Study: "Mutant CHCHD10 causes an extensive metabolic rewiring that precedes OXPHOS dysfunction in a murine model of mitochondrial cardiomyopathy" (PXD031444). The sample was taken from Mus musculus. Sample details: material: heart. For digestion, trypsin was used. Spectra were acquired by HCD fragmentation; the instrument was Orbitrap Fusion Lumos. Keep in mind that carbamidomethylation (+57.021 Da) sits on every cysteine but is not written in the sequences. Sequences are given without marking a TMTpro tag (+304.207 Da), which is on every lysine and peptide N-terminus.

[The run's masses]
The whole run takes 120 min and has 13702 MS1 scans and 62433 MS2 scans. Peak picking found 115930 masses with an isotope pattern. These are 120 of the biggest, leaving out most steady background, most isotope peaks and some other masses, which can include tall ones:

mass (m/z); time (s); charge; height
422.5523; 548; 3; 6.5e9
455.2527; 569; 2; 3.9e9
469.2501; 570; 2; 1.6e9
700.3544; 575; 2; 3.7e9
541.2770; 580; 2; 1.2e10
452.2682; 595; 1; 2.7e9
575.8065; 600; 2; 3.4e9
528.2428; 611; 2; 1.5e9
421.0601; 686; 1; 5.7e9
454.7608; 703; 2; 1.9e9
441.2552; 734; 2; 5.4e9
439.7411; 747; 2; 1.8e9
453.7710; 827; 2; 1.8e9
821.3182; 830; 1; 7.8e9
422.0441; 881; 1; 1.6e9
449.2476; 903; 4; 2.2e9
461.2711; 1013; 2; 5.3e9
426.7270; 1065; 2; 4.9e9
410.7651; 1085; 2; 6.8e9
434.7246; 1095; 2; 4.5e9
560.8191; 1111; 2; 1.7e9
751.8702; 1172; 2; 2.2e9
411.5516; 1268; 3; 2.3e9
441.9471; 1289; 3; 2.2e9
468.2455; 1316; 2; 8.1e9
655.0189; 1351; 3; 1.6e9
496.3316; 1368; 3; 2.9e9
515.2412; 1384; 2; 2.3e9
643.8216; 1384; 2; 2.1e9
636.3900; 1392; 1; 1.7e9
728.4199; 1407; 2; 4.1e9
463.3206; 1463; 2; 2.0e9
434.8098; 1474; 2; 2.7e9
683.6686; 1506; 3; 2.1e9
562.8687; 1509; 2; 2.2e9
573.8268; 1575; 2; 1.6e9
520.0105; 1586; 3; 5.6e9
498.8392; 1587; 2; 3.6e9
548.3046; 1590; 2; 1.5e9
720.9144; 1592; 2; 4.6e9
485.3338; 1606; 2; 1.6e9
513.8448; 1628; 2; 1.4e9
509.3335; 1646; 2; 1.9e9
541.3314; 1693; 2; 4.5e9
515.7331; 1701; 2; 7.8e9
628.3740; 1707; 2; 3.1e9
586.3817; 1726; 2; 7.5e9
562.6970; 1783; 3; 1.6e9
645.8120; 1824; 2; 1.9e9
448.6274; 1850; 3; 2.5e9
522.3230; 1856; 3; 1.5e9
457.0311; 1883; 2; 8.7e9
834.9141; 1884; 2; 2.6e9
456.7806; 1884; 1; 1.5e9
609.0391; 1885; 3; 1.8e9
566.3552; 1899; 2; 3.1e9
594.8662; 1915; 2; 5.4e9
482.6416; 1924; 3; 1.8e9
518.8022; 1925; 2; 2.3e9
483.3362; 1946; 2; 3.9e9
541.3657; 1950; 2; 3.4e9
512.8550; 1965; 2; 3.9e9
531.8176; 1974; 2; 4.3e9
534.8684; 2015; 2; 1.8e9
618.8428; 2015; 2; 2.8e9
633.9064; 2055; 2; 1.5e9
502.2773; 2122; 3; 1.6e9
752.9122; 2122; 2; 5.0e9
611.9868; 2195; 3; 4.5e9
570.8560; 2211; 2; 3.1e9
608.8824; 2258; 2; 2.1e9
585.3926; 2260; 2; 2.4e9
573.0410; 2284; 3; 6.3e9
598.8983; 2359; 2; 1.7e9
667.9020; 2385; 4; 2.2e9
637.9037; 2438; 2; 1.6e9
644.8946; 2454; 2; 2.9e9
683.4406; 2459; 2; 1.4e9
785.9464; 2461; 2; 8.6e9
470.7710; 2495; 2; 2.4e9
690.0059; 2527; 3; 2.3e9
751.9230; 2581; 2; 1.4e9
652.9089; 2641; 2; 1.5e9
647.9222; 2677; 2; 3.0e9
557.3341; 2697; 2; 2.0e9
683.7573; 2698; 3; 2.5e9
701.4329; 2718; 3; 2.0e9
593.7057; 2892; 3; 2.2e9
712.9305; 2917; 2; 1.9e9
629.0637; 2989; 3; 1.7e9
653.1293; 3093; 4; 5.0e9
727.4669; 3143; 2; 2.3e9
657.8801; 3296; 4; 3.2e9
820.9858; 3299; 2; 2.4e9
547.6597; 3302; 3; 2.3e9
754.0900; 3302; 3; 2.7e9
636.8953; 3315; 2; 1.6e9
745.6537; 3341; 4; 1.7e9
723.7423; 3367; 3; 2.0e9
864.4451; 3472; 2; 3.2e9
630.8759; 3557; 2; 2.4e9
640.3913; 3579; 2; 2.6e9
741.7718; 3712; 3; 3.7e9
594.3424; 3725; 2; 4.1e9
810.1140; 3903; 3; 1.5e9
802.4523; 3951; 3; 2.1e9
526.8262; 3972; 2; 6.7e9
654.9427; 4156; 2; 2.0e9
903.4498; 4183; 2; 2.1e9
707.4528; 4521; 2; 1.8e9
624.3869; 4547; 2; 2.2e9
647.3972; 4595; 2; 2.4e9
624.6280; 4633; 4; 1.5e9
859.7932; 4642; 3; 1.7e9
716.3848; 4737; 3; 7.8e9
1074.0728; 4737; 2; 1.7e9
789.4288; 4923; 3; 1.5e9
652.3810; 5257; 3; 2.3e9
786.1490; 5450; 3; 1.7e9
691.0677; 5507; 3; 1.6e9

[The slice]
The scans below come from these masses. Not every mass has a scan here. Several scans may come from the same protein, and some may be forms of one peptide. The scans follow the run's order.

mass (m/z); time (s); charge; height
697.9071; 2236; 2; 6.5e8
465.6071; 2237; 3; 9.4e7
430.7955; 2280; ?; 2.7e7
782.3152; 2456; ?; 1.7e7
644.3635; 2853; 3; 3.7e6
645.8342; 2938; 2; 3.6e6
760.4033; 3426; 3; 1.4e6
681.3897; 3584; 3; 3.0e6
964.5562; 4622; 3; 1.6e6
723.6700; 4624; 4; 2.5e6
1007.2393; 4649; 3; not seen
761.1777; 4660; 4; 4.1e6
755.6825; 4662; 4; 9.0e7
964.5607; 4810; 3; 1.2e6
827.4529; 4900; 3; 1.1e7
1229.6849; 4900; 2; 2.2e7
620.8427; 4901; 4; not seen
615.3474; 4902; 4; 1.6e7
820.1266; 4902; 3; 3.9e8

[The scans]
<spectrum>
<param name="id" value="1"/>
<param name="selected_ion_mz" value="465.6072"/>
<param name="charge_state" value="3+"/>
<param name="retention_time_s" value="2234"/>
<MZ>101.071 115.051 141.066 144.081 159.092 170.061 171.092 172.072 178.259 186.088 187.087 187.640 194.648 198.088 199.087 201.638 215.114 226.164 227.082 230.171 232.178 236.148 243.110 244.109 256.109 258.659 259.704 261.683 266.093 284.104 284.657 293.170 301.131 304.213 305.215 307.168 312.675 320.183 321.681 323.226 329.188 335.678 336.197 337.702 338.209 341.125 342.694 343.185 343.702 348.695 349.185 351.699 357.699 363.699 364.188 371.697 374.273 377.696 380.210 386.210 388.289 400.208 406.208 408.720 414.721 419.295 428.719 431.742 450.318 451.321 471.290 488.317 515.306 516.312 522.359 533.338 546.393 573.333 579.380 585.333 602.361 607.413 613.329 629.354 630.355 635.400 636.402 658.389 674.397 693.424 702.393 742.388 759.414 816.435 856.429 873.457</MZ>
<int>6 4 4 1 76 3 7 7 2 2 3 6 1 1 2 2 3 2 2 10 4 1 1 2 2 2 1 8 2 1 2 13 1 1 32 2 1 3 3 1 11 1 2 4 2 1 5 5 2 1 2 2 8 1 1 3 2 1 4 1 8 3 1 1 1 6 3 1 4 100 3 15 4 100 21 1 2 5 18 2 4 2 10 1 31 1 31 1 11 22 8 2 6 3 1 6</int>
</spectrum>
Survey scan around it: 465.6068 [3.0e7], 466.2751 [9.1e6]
Identified fragments: {"451.321": "y_1", "226.164": "y_1 2+", "522.359": "y_2", "261.683": "y_2 2+", "579.380": "y_3", "636.402": "y_4", "693.424": "y_5", "516.312": "b_2", "702.393": "b_3", "759.414": "b_4", "816.435": "b_5", "873.457": "b_6", "431.742": "y_6-NH3 2+", "742.388": "b_4-NH3", "856.429": "b_6-NH3", "374.273": "a_1", "488.317": "a_2", "674.397": "a_3", "115.051": "internal-GG", "172.072": "internal-GGG", "186.088": "internal-GGA", "243.110": "internal-GGGA", "244.109": "internal-WG", "301.131": "internal-NW", "159.092": "imm W", "305.215": "intact tag"}
Proposed peptide: PNWGGGAK, secure
Source protein: Cysteine and glycine-rich protein 3 (Csrp3, P50462)

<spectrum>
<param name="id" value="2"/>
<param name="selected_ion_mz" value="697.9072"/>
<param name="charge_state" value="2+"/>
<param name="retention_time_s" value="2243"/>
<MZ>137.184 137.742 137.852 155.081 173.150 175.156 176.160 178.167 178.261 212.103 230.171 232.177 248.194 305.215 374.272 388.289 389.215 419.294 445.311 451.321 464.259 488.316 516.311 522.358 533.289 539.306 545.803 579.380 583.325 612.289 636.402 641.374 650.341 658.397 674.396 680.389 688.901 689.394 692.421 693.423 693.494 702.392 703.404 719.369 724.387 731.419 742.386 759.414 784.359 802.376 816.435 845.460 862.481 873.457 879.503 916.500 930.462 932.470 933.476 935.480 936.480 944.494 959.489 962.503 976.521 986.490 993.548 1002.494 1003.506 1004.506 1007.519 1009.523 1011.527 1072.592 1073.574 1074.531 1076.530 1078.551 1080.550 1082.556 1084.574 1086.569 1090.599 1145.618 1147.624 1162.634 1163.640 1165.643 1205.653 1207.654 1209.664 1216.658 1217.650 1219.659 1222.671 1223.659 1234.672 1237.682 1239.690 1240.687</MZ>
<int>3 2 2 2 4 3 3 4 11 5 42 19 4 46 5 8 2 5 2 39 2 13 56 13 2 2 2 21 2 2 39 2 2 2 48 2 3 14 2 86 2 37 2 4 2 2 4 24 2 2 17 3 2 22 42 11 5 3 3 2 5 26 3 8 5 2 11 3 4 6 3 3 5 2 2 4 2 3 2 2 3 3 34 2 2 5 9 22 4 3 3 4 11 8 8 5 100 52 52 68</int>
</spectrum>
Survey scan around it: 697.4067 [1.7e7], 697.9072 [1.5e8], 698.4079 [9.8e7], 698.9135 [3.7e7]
Same neutral mass as scan 1, in a different charge state and at about the same time. Shared peaks include scan 1's b_4, b_5, b_6, y_1, y_2, y_3, y_4 and y_5.
Identified fragments: {"451.321": "y_1", "522.358": "y_2", "579.380": "y_3", "636.402": "y_4", "693.423": "y_5", "879.503": "y_6", "993.548": "y_7", "516.311": "b_2", "702.392": "b_3", "759.414": "b_4", "816.435": "b_5", "873.457": "b_6", "944.494": "b_7", "862.481": "y_6-NH3", "976.521": "y_7-NH3", "742.386": "b_4-NH3", "374.272": "a_1", "488.316": "a_2", "674.396": "a_3", "731.419": "a_4", "845.460": "a_6", "916.500": "a_7", "688.901": "parent-H2O 2+", "689.394": "parent-NH3 2+", "305.215": "intact tag"}
Proposed peptide: PNWGGGAK, secure
Source protein: Cysteine and glycine-rich protein 3 (Csrp3, P50462)

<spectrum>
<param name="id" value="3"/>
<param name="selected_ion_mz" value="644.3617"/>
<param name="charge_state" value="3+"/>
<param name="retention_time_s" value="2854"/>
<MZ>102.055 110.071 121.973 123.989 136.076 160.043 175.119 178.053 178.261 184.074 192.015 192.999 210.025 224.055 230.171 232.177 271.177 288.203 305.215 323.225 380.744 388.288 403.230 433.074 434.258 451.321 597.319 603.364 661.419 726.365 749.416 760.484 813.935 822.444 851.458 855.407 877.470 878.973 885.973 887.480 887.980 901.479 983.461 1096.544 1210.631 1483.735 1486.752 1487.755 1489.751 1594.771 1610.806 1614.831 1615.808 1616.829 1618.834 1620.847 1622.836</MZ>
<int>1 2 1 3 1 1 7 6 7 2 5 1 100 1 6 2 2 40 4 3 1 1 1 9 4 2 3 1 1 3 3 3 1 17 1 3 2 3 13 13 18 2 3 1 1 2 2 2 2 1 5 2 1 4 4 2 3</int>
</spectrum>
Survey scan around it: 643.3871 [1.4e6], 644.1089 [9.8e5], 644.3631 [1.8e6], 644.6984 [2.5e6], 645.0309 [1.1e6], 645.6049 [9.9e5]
Identified fragments: {"175.119": "y_1", "288.203": "y_2", "403.230": "y_3", "603.364": "y_7 2+", "749.416": "y_9 2+", "434.258": "b_1", "597.319": "b_2", "726.365": "b_3", "855.407": "b_4", "983.461": "b_5", "1096.544": "b_6", "822.444": "b_8 2+", "271.177": "y_2-NH3", "813.935": "b_8-NH3 2+", "661.419": "internal-IKD", "102.055": "imm E", "136.076": "imm Y", "305.215": "intact tag"}
Proposed peptide: EYEEQIKDLR, secure
Source protein: GTPase IMAP family member 4 (Gimap4, Q99JY3)

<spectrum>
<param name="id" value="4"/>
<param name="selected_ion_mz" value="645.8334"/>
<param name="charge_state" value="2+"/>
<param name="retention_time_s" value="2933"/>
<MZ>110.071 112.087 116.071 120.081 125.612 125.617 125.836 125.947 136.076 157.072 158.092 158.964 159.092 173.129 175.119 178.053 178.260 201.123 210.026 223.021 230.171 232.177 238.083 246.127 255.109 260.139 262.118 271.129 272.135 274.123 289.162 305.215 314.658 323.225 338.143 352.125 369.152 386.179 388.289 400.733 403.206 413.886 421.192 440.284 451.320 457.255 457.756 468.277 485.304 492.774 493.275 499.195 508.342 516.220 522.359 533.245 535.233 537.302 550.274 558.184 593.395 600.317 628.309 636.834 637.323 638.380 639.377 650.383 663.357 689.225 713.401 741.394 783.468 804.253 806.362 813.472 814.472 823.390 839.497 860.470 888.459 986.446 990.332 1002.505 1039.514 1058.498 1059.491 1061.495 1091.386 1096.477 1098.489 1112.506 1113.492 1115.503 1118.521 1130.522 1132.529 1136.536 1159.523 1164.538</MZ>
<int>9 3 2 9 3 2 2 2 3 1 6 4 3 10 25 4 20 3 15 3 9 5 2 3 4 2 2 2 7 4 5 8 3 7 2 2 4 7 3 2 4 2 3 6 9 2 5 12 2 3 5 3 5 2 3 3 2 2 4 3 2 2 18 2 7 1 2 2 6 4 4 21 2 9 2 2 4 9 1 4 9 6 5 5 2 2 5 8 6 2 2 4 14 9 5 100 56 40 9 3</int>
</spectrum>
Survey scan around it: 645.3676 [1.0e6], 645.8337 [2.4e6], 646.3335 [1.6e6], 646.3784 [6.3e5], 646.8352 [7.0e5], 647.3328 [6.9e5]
Identified fragments: {"175.119": "y_1", "289.162": "y_2", "403.206": "y_3", "550.274": "y_4", "663.357": "y_5", "823.390": "y_6", "468.277": "b_1", "628.309": "b_2", "741.394": "b_3", "888.459": "b_4", "1002.505": "b_5", "158.092": "y_1-NH3", "272.135": "y_2-NH3", "386.179": "y_3-NH3", "533.245": "y_4-NH3", "806.362": "y_6-NH3", "440.284": "a_1", "600.317": "a_2", "713.401": "a_3", "860.470": "a_4", "636.834": "parent-H2O 2+", "637.323": "parent-NH3 2+", "421.192": "internal-CLF", "535.233": "internal-CLFN", "112.087": "imm R-NH3", "120.081": "imm F", "136.076": "imm Y", "305.215": "intact tag"}
Proposed peptide: YCLFNNR, secure
Source protein: GTPase IMAP family member 4 (Gimap4, Q99JY3)

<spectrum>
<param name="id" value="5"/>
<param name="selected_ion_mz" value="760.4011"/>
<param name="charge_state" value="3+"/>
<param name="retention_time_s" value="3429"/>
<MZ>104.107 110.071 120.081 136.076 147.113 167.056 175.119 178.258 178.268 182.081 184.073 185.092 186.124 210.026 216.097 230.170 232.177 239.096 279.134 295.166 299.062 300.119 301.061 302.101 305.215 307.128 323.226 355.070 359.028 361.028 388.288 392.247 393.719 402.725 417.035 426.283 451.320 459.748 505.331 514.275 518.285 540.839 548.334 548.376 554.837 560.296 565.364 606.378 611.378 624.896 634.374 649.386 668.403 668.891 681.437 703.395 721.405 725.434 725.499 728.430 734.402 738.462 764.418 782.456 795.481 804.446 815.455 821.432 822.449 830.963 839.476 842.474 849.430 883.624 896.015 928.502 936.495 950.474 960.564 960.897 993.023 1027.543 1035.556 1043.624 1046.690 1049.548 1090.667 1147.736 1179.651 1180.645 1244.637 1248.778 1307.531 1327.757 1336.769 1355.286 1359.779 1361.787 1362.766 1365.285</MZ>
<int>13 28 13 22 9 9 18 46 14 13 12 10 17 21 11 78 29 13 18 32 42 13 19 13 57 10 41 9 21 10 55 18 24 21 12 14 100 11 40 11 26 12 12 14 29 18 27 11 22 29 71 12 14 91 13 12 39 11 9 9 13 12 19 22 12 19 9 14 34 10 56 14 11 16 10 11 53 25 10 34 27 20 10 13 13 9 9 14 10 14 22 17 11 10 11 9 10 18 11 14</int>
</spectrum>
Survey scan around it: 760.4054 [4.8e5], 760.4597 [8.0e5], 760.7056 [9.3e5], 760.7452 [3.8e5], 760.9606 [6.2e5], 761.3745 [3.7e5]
Identified fragments: {"182.081": "y_1", "295.166": "y_2", "1244.637": "y_8", "392.247": "b_1", "505.331": "b_2", "634.374": "b_3", "721.405": "b_4", "822.449": "b_5", "936.495": "b_6", "1035.556": "b_7", "842.474": "b_10 2+", "928.502": "b_12 2+", "993.023": "b_13 2+", "703.395": "b_4-H2O", "804.446": "b_5-H2O", "606.378": "a_3", "649.386": "internal-TDK", "734.402": "internal-KDGE", "136.076": "imm Y", "305.215": "intact tag"}
Proposed peptide: SLESTNVTDKDGELY, secure
Source protein: Cysteine and glycine-rich protein 3 (Csrp3, P50462)

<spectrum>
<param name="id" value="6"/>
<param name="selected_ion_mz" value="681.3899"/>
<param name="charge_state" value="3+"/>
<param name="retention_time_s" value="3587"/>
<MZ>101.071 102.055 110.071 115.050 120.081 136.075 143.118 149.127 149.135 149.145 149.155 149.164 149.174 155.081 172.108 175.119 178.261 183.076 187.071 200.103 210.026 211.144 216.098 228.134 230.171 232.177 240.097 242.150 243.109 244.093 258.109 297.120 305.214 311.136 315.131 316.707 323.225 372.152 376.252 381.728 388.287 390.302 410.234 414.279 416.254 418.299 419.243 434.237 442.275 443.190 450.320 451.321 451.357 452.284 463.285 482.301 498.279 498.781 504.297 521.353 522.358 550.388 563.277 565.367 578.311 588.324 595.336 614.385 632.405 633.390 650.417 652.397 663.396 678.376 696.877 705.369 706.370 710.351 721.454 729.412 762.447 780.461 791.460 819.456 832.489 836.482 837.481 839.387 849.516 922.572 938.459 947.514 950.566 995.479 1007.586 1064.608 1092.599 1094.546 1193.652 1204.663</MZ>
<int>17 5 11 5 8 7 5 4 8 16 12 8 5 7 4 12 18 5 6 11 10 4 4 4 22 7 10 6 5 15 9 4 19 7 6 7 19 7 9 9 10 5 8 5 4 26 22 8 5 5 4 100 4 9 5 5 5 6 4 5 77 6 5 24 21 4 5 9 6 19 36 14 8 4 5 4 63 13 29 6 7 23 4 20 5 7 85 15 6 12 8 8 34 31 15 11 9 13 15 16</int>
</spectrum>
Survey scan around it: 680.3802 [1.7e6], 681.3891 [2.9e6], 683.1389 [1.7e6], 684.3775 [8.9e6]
Identified fragments: {"451.321": "y_1", "522.358": "y_2", "650.417": "y_3", "721.454": "y_4", "849.516": "y_5", "1092.599": "y_8", "418.299": "b_1", "565.367": "b_2", "652.397": "b_3", "780.461": "b_4", "837.481": "b_5", "950.566": "b_6", "1007.586": "b_7", "1064.608": "b_8", "1193.652": "b_9", "632.405": "y_3-H2O", "633.390": "y_3-NH3", "832.489": "y_5-NH3", "762.447": "b_4-H2O", "390.302": "a_1", "922.572": "a_6", "115.050": "internal-GG", "172.108": "internal-QA-CO", "187.071": "internal-GE", "200.103": "internal-QA", "216.098": "internal-SQ", "228.134": "internal-GIG", "240.097": "internal-EQ-H2O", "244.093": "internal-GGE", "258.109": "internal-EQ", "297.120": "internal-GEQ-H2O", "315.131": "internal-GEQ", "372.152": "internal-GGEQ", "101.071": "imm Q", "102.055": "imm E", "120.081": "imm F", "305.214": "intact tag"}
Proposed peptide: LFSQGIGGEQAQAK, secure
Source protein: Conserved oligomeric Golgi complex subunit 4 (Cog4, Q8R1U1)
Another precursor seems to contribute: ASDQLQVGVEFEASTR, charge 3, m/z 681.02; its peaks: y_1 175.119, y_4 434.237, b_2 463.285, y_5 563.277, b_3 578.311, b_4 706.370, y_6 710.351, b_5 819.456, y_7 839.387, y_8 938.459, b_6 947.514, y_9 995.479, y_10 1094.546

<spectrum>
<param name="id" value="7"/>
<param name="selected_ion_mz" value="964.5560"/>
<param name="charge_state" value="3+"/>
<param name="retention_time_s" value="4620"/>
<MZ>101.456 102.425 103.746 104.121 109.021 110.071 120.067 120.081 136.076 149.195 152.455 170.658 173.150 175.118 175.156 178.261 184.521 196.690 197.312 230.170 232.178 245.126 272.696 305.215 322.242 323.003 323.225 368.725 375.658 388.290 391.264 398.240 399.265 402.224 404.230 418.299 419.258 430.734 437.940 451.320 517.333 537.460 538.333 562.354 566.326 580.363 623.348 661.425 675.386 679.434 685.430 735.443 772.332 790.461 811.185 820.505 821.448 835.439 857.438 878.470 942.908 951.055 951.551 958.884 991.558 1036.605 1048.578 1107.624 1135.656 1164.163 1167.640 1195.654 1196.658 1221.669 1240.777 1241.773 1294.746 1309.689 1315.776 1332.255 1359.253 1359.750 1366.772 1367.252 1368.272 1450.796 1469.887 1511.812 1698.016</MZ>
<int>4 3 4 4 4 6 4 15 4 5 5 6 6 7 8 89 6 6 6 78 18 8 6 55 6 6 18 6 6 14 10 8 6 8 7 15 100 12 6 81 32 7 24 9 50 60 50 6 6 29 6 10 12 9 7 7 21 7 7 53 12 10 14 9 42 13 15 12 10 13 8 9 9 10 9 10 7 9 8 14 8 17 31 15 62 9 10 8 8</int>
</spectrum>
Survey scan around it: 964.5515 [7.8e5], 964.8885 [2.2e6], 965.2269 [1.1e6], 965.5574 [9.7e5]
Identified fragments: {"451.320": "y_1", "1240.777": "y_5", "1469.887": "y_7", "735.443": "y_7 2+", "820.505": "y_9 2+", "951.055": "y_12 2+", "419.258": "b_1", "566.326": "b_2", "623.348": "b_3", "821.448": "b_5", "878.470": "b_6", "991.558": "b_7", "1048.578": "b_8", "1195.654": "b_9", "1309.689": "b_11", "391.264": "a_1", "538.333": "a_2", "958.884": "parent-NH3 3+", "661.425": "internal-VEK", "790.461": "internal-Q[+0.9840]VEK", "120.081": "imm F", "305.215": "intact tag", "951.551": "y_12 2+ iso1", "1196.658": "b_9 iso1", "1241.773": "y_5 iso1"}
Proposed peptide: NFGPTGIGFGGLTQQ[+0.9840]VEKK, favoured; NFGPTGIGFGGLTQQ[+0.9840]VKEK, outside chance; NFGPTGIGFGGLTQ[+0.9840]QVEKK, outside chance
Source protein: Cysteine and glycine-rich protein 3 (Csrp3, P50462)

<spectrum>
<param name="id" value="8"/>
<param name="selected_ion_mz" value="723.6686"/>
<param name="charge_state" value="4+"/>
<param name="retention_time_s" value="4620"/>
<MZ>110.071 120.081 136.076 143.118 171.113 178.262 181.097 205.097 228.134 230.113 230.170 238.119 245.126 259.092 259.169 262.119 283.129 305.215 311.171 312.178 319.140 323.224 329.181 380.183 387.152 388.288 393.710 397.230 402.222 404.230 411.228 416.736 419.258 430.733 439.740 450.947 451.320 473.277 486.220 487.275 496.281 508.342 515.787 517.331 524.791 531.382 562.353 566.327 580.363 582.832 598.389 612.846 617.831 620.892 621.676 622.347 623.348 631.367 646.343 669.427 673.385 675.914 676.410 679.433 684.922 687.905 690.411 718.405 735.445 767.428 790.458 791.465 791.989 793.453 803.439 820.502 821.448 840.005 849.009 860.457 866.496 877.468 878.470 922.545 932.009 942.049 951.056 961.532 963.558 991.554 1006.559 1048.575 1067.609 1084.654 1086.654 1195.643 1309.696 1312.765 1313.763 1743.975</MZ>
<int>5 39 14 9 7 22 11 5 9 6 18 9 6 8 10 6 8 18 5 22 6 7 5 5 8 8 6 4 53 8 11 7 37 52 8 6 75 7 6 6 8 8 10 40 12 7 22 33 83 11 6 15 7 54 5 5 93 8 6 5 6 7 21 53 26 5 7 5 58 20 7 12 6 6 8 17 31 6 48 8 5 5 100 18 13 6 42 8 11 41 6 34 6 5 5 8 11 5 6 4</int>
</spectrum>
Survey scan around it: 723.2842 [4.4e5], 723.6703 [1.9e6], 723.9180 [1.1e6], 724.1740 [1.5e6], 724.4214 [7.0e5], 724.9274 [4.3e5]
Identified fragments: {"451.320": "y_1", "620.892": "y_5 2+", "684.922": "y_6 2+", "735.445": "y_7 2+", "791.989": "y_8 2+", "820.502": "y_9 2+", "849.009": "y_10 2+", "922.545": "y_11 2+", "951.056": "y_12 2+", "419.258": "b_1", "566.327": "b_2", "623.348": "b_3", "821.448": "b_5", "878.470": "b_6", "991.554": "b_7", "1048.575": "b_8", "1195.643": "b_9", "1309.696": "b_11", "675.914": "y_6-H2O 2+", "676.410": "y_6-NH3 2+", "840.005": "y_10-H2O 2+", "942.049": "y_12-H2O 2+", "803.439": "b_5-H2O", "860.457": "b_6-H2O", "793.453": "a_5", "963.558": "a_7", "143.118": "internal-GI-CO", "171.113": "internal-GI", "205.097": "internal-FG", "228.134": "internal-GIG", "230.113": "internal-TQ", "262.119": "internal-GFG", "319.140": "internal-GFGG", "329.181": "internal-TGIG", "486.220": "internal-QQ[+0.9840]VE", "562.353": "internal-EK", "120.081": "imm F", "305.215": "intact tag"}
Proposed peptide: NFGPTGIGFGGLTQQ[+0.9840]VEKK, favoured; NFGPTGIGFGGLTQ[+0.9840]QVEKK, outside chance; NFGPTGIGFGGLTQQ[+0.9840]VKEK, outside chance
Source protein: Cysteine and glycine-rich protein 3 (Csrp3, P50462)

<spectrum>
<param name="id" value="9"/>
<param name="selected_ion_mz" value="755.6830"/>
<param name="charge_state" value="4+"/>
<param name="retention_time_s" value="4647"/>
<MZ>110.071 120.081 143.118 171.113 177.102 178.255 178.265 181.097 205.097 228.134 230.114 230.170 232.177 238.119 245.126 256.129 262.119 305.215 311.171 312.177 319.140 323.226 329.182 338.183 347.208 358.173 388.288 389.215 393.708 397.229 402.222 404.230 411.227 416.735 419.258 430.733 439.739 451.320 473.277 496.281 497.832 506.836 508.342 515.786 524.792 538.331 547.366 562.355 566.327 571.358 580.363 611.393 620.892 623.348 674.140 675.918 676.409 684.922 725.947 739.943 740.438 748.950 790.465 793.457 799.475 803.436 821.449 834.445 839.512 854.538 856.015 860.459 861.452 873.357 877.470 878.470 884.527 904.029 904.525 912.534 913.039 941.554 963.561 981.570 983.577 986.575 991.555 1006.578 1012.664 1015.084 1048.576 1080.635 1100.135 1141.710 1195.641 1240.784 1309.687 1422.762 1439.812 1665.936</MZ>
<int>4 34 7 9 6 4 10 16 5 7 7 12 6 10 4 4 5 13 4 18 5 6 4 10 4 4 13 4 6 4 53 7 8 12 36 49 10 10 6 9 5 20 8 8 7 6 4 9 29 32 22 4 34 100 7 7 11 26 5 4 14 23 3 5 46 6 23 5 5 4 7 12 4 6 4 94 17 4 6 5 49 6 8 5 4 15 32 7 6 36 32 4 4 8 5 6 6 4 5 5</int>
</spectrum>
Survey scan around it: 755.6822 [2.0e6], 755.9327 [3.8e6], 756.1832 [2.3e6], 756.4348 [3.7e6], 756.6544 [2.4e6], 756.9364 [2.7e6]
Identified fragments: {"580.363": "y_2", "1012.664": "y_3", "506.836": "y_3 2+", "1141.710": "y_4", "571.358": "y_4 2+", "1240.784": "y_5", "620.892": "y_5 2+", "684.922": "y_6 2+", "748.950": "y_7 2+", "799.475": "y_8 2+", "856.015": "y_9 2+", "884.527": "y_10 2+", "913.039": "y_11 2+", "986.575": "y_12 2+", "1015.084": "y_13 2+", "1100.135": "y_15 2+", "419.258": "b_1", "566.327": "b_2", "623.348": "b_3", "821.449": "b_5", "878.470": "b_6", "991.555": "b_7", "1048.576": "b_8", "1195.641": "b_9", "1309.687": "b_11", "1422.762": "b_12", "562.355": "y_2-H2O", "497.832": "y_3-H2O 2+", "675.918": "y_6-H2O 2+", "676.409": "y_6-NH3 2+", "739.943": "y_7-H2O 2+", "740.438": "y_7-NH3 2+", "790.465": "y_8-H2O 2+", "904.029": "y_11-H2O 2+", "904.525": "y_11-NH3 2+", "1006.578": "y_13-NH3 2+", "803.436": "b_5-H2O", "860.459": "b_6-H2O", "538.331": "a_2", "793.457": "a_5", "963.561": "a_7", "143.118": "internal-GI-CO", "171.113": "internal-GI", "177.102": "internal-FG-CO", "205.097": "internal-FG", "228.134": "internal-QV", "230.114": "internal-TQ", "238.119": "internal-GPT-H2O", "256.129": "internal-GPT", "262.119": "internal-GFG", "319.140": "internal-GFGG", "329.182": "internal-TGIG", "358.173": "internal-TQQ", "120.081": "imm F", "305.215": "intact tag"}
Proposed peptide: NFGPTGIGFGGLTQQVEKKE, secure
Source protein: Cysteine and glycine-rich protein 3 (Csrp3, P50462)

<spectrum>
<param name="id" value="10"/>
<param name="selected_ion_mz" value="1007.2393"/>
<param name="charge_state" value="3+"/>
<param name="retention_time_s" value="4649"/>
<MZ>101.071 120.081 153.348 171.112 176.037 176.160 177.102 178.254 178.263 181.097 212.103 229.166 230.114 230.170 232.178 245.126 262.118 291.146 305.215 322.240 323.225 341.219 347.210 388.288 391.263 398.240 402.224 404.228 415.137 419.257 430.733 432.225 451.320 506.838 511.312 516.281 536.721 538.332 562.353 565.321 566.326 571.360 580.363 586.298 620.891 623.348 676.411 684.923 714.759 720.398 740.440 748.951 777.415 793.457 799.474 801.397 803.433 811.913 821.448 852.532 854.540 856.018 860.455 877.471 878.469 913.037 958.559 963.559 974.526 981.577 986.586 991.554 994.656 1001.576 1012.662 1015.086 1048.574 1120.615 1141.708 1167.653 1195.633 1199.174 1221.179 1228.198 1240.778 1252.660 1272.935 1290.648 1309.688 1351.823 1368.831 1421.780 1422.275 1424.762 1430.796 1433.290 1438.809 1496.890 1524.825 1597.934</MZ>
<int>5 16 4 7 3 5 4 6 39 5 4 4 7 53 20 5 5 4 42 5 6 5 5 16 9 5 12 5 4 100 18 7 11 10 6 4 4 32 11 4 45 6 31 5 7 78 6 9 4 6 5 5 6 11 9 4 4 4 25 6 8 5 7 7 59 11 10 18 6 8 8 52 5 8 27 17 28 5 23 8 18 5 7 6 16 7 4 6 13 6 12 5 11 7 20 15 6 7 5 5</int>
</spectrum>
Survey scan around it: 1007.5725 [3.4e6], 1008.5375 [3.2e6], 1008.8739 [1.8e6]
The same neutral mass as scan 9, at another charge and at about the same time. The peaks in common include scan 9's y_5, y_5 2+, y_6 2+, y_7 2+, y_8 2+, y_9 2+, y_11 2+ and y_13 2+.
Identified fragments: {"580.363": "y_2", "1012.662": "y_3", "506.838": "y_3 2+", "1141.708": "y_4", "571.360": "y_4 2+", "1240.778": "y_5", "620.891": "y_5 2+", "1368.831": "y_6", "684.923": "y_6 2+", "1496.890": "y_7", "748.951": "y_7 2+", "1597.934": "y_8", "799.474": "y_8 2+", "856.018": "y_9 2+", "913.037": "y_11 2+", "1015.086": "y_13 2+", "419.257": "b_1", "566.326": "b_2", "623.348": "b_3", "720.398": "b_4", "821.448": "b_5", "878.469": "b_6", "991.554": "b_7", "1048.574": "b_8", "1195.633": "b_9", "1252.660": "b_10", "1309.688": "b_11", "562.353": "y_2-H2O", "994.656": "y_3-H2O", "676.411": "y_6-NH3 2+", "740.440": "y_7-NH3 2+", "803.433": "b_5-H2O", "860.455": "b_6-H2O", "974.526": "b_7-NH3", "391.263": "a_1", "538.332": "a_2", "793.457": "a_5", "963.559": "a_7", "1167.653": "a_9", "171.112": "internal-GI", "212.103": "internal-TQ-H2O", "230.114": "internal-TQ", "262.118": "internal-GFG", "101.071": "imm Q", "120.081": "imm F", "305.215": "intact tag"}
Proposed peptide: NFGPTGIGFGGLTQQVEKKE, secure
Source protein: Cysteine and glycine-rich protein 3 (Csrp3, P50462)

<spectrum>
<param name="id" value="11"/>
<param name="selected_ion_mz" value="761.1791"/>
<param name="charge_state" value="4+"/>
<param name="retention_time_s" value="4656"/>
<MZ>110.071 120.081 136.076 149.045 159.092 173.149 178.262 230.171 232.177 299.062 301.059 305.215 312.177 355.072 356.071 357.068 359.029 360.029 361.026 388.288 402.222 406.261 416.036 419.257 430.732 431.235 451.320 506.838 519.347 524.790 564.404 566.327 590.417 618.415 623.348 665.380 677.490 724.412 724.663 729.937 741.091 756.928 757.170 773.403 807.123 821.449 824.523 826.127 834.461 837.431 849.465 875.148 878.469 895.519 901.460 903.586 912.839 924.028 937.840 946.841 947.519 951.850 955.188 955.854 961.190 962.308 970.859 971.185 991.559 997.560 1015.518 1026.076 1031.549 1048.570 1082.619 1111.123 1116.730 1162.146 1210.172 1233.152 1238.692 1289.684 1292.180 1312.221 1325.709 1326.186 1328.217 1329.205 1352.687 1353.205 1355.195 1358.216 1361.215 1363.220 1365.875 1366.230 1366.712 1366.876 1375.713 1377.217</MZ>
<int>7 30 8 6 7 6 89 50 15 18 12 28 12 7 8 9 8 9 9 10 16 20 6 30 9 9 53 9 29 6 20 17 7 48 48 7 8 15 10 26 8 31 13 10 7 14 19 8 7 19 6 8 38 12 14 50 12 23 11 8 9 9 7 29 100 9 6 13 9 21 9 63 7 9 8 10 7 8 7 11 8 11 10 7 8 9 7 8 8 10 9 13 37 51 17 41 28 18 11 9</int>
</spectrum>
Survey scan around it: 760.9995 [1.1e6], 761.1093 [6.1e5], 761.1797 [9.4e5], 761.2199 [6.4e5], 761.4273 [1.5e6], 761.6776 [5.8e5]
Compared with scan 9, this peptide measures about 21.98 Da heavier. The peaks in common include scan 9's b_1, b_2, b_3, b_5, b_6, b_7, b_8 and y_3 2+. Moved by the same mass, divided by the ion's charge: that scan's y_10 2+ to 895.519, y_11 2+ to 924.028, y_12 2+ to 997.560, y_13 2+ to 1026.076, y_15 2+ to 1111.123.
Identified fragments: {"506.838": "y_3 2+", "895.519": "y_10 2+", "924.028": "y_11 2+", "997.560": "y_12 2+", "665.380": "y_12 3+", "1026.076": "y_13 2+", "1082.619": "y_14 2+", "1111.123": "y_15 2+", "741.091": "y_15 3+", "1210.172": "y_17 2+", "807.123": "y_17 3+", "1238.692": "y_18 2+", "826.127": "y_18 3+", "1312.221": "y_19 2+", "875.148": "y_19 3+", "419.257": "b_1", "566.327": "b_2", "623.348": "b_3", "821.449": "b_5", "878.469": "b_6", "991.559": "b_7", "1048.570": "b_8", "1031.549": "b_8-NH3", "756.928": "parent-NH3 4+", "120.081": "imm F", "305.215": "intact tag"}
Proposed peptide: NFGPTGIGFGGLTQQVEKKE with a sodium ion in place of a proton (+21.982 Da); the site is not settled, probable
Source protein: Cysteine and glycine-rich protein 3 (Csrp3, P50462)

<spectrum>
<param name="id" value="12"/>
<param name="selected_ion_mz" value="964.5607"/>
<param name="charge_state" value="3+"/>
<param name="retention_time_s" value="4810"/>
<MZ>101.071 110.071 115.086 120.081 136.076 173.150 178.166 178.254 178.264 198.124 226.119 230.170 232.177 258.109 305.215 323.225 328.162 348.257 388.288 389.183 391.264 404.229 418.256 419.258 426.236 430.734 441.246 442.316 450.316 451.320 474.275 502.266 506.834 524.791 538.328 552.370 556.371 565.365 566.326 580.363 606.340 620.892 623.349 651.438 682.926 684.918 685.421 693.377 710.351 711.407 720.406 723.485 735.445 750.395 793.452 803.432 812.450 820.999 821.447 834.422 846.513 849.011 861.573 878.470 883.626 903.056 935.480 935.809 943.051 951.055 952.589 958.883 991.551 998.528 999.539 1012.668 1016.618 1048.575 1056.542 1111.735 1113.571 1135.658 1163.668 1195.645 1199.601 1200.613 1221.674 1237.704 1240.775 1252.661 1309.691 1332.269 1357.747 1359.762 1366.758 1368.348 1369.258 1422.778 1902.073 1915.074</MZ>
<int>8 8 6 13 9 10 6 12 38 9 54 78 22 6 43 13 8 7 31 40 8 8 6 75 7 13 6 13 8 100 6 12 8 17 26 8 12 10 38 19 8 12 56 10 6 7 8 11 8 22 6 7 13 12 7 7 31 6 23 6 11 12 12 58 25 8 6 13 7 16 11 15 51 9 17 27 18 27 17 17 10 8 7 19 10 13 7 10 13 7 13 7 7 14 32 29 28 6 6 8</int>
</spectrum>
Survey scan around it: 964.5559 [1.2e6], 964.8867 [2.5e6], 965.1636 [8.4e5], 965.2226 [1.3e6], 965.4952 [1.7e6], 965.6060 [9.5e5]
Relative to scan 10, the neutral mass is about 128.04 Da lighter. Shared peaks include scan 10's b_4, b_5, b_6, b_7, b_8, b_9, b_10 and b_11. Moved by the same mass, divided by the ion's charge: scan 10's y_6 to 1240.775 (y_5 here), y_6 2+ to 620.892 (y_5 2+ here), y_7 2+ to 684.918 (y_6 2+ here), y_8 2+ to 735.445 (y_7 2+ here), y_11 2+ to 849.011 (y_10 2+ here).
Identified fragments: {"451.320": "y_1", "883.626": "y_2", "442.316": "y_2 2+", "1012.668": "y_3", "506.834": "y_3 2+", "1111.735": "y_4", "556.371": "y_4 2+", "1240.775": "y_5", "620.892": "y_5 2+", "684.918": "y_6 2+", "735.445": "y_7 2+", "849.011": "y_10 2+", "951.055": "y_12 2+", "1163.668": "y_17 2+", "419.258": "b_1", "566.326": "b_2", "623.349": "b_3", "720.406": "b_4", "821.447": "b_5", "878.470": "b_6", "991.551": "b_7", "1048.575": "b_8", "1195.645": "b_9", "1252.661": "b_10", "1309.691": "b_11", "1422.778": "b_12", "803.432": "b_5-H2O", "391.264": "a_1", "538.328": "a_2", "793.452": "a_5", "958.883": "parent-NH3 3+", "258.109": "internal-QQ[+0.9840]", "426.236": "internal-PTGIG", "101.071": "imm Q", "120.081": "imm F", "305.215": "intact tag", "685.421": "y_6 2+ iso1"}
Proposed peptide: NFGPTGIGFGGLTQQ[+0.9840]VEKK, probable
Source protein: Cysteine and glycine-rich protein 3 (Csrp3, P50462)

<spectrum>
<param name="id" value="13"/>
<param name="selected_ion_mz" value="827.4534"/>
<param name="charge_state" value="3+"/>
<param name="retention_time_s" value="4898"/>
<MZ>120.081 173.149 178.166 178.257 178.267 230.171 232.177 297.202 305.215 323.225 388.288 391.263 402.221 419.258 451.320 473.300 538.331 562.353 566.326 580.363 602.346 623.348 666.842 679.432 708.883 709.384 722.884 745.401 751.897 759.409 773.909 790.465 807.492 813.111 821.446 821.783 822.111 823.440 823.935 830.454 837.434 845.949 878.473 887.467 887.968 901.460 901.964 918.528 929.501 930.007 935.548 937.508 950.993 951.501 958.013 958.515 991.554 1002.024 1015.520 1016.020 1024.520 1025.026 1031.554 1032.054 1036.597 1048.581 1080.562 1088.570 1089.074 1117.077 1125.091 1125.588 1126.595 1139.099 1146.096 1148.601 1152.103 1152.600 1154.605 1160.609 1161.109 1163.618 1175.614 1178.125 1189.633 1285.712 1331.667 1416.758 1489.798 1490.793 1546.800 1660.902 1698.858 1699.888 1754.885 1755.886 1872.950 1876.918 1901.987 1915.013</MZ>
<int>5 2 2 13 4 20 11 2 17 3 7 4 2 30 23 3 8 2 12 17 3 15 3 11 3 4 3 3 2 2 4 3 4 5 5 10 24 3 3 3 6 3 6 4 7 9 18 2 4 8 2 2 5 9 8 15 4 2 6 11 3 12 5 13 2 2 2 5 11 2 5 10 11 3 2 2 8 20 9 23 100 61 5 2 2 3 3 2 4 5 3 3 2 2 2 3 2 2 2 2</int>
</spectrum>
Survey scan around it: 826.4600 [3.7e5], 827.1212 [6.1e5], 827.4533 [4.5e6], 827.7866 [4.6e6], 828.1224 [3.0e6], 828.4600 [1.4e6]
Identified fragments: no assignments
Proposed peptide: no reliable match

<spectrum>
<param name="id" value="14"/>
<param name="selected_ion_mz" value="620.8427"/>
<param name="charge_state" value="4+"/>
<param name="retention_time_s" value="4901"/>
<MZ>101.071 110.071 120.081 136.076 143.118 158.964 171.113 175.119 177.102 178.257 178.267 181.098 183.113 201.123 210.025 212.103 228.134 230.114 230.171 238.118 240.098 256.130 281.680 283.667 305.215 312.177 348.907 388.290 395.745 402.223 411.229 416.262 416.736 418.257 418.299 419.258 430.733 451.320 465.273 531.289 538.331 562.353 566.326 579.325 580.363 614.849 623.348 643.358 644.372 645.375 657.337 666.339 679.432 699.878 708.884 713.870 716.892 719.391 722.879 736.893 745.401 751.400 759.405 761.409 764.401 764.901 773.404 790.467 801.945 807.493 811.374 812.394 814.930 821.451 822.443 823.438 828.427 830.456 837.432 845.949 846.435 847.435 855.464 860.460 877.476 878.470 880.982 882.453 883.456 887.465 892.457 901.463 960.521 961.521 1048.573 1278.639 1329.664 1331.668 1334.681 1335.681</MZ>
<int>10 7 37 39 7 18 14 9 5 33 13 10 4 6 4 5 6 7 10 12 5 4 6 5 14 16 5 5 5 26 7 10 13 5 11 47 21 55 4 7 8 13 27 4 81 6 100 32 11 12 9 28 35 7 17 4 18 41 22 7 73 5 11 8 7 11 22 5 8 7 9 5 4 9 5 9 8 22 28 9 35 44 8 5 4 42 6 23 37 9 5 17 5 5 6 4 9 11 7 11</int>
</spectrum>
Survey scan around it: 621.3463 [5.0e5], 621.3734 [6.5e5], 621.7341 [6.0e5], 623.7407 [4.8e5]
Identified fragments: no assignments
Proposed peptide: no confident match

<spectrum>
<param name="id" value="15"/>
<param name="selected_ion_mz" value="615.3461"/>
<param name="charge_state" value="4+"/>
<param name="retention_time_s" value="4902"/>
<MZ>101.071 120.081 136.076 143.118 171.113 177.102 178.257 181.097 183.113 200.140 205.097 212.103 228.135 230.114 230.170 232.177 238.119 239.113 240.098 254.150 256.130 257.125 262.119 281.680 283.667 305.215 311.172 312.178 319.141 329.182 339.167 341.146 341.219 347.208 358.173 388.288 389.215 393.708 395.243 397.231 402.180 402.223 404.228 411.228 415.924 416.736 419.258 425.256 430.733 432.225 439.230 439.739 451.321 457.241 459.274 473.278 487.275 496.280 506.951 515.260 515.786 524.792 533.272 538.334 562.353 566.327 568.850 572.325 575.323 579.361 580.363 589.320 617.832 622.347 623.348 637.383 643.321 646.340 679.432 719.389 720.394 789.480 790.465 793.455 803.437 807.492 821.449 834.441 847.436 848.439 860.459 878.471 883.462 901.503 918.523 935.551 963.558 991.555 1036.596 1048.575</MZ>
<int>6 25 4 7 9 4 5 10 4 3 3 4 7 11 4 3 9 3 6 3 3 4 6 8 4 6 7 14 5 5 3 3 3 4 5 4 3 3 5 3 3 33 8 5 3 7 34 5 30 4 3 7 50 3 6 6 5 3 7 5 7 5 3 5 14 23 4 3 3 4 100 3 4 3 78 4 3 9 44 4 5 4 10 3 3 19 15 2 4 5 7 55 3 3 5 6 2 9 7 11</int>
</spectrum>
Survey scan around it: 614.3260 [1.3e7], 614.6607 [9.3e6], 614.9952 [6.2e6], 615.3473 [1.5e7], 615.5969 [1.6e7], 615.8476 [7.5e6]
Compared with scan 10, the neutral mass is about 561.34 Da lighter. The peaks in common include scan 10's b_1, b_2, b_3, b_4, b_5, b_6, b_7 and b_8. Shifted by that mass: scan 10's y_3 to 451.321 (y_1 here), y_4 to 580.363 (y_2 here), y_5 to 679.432 (y_3 here), y_6 to 807.492 (y_4 here), y_7 to 935.551 (y_5 here).
Identified fragments: {"451.321": "y_1", "580.363": "y_2", "679.432": "y_3", "807.492": "y_4", "935.551": "y_5", "1036.596": "y_6", "419.258": "b_1", "566.327": "b_2", "623.348": "b_3", "720.394": "b_4", "821.449": "b_5", "878.471": "b_6", "991.555": "b_7", "1048.575": "b_8", "562.353": "y_2-H2O", "281.680": "y_2-H2O 2+", "789.480": "y_4-H2O", "790.465": "y_4-NH3", "395.243": "y_4-H2O 2+", "459.274": "y_5-H2O 2+", "803.437": "b_5-H2O", "860.459": "b_6-H2O", "538.334": "a_2", "793.455": "a_5", "963.558": "a_7", "143.118": "internal-GI-CO", "171.113": "internal-GI", "177.102": "internal-FG-CO", "200.140": "internal-QV-CO", "205.097": "internal-FG", "212.103": "internal-TQ-H2O", "228.135": "internal-QV", "230.114": "internal-TQ", "238.119": "internal-GPT-H2O", "256.130": "internal-GPT", "257.125": "internal-QQ", "262.119": "internal-GFG", "319.141": "internal-GFGG", "329.182": "internal-TGIG", "358.173": "internal-TQQ", "457.241": "internal-TQQV", "101.071": "imm Q", "120.081": "imm F", "305.215": "intact tag"}
Proposed peptide: NFGPTGIGFGGLTQQVEK, secure
Source protein: Cysteine and glycine-rich protein 3 (Csrp3, P50462)

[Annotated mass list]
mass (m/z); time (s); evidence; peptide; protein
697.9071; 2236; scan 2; PNWGGGAK; Csrp3
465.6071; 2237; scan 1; PNWGGGAK; Csrp3
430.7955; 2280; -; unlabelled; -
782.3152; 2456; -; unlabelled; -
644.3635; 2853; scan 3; EYEEQIKDLR; Gimap4
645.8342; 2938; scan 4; YCLFNNR; Gimap4
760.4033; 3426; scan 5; SLESTNVTDKDGELY; Csrp3
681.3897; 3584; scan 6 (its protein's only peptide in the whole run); LFSQGIGGEQAQAK; Cog4 (rests on one peptide)
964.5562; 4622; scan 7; NFGPTGIGFGGLTQQ[+0.9840]VEKK (site uncertain); Csrp3
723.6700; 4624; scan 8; NFGPTGIGFGGLTQQ[+0.9840]VEKK (site uncertain); Csrp3
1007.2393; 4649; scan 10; NFGPTGIGFGGLTQQVEKKE; Csrp3
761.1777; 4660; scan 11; NFGPTGIGFGGLTQQVEKKE + a sodium ion in place of a proton (+21.982 Da) (site open); Csrp3
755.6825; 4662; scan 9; NFGPTGIGFGGLTQQVEKKE; Csrp3
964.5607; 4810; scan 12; NFGPTGIGFGGLTQQ[+0.9840]VEKK; Csrp3
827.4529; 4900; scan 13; unlabelled; -
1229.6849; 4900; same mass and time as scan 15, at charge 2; NFGPTGIGFGGLTQQVEK; Csrp3
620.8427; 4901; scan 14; unlabelled; -
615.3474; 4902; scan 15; NFGPTGIGFGGLTQQVEK; Csrp3
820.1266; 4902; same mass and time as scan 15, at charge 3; NFGPTGIGFGGLTQQVEK; Csrp3

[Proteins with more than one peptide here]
- Scans 1, 2, 5, 7, 8, 9, 10, 11, 12 and 15: 5 peptides of Cysteine and glycine-rich protein 3 (Csrp3, P50462). These scans cover residues 2-9, 153-167 and 175-194 of its 194 residues.
- Scans 3 and 4: 2 peptides of GTPase IMAP family member 4 (Gimap4, Q99JY3). These scans cover residues 186-192 and 258-267 of its 328 residues.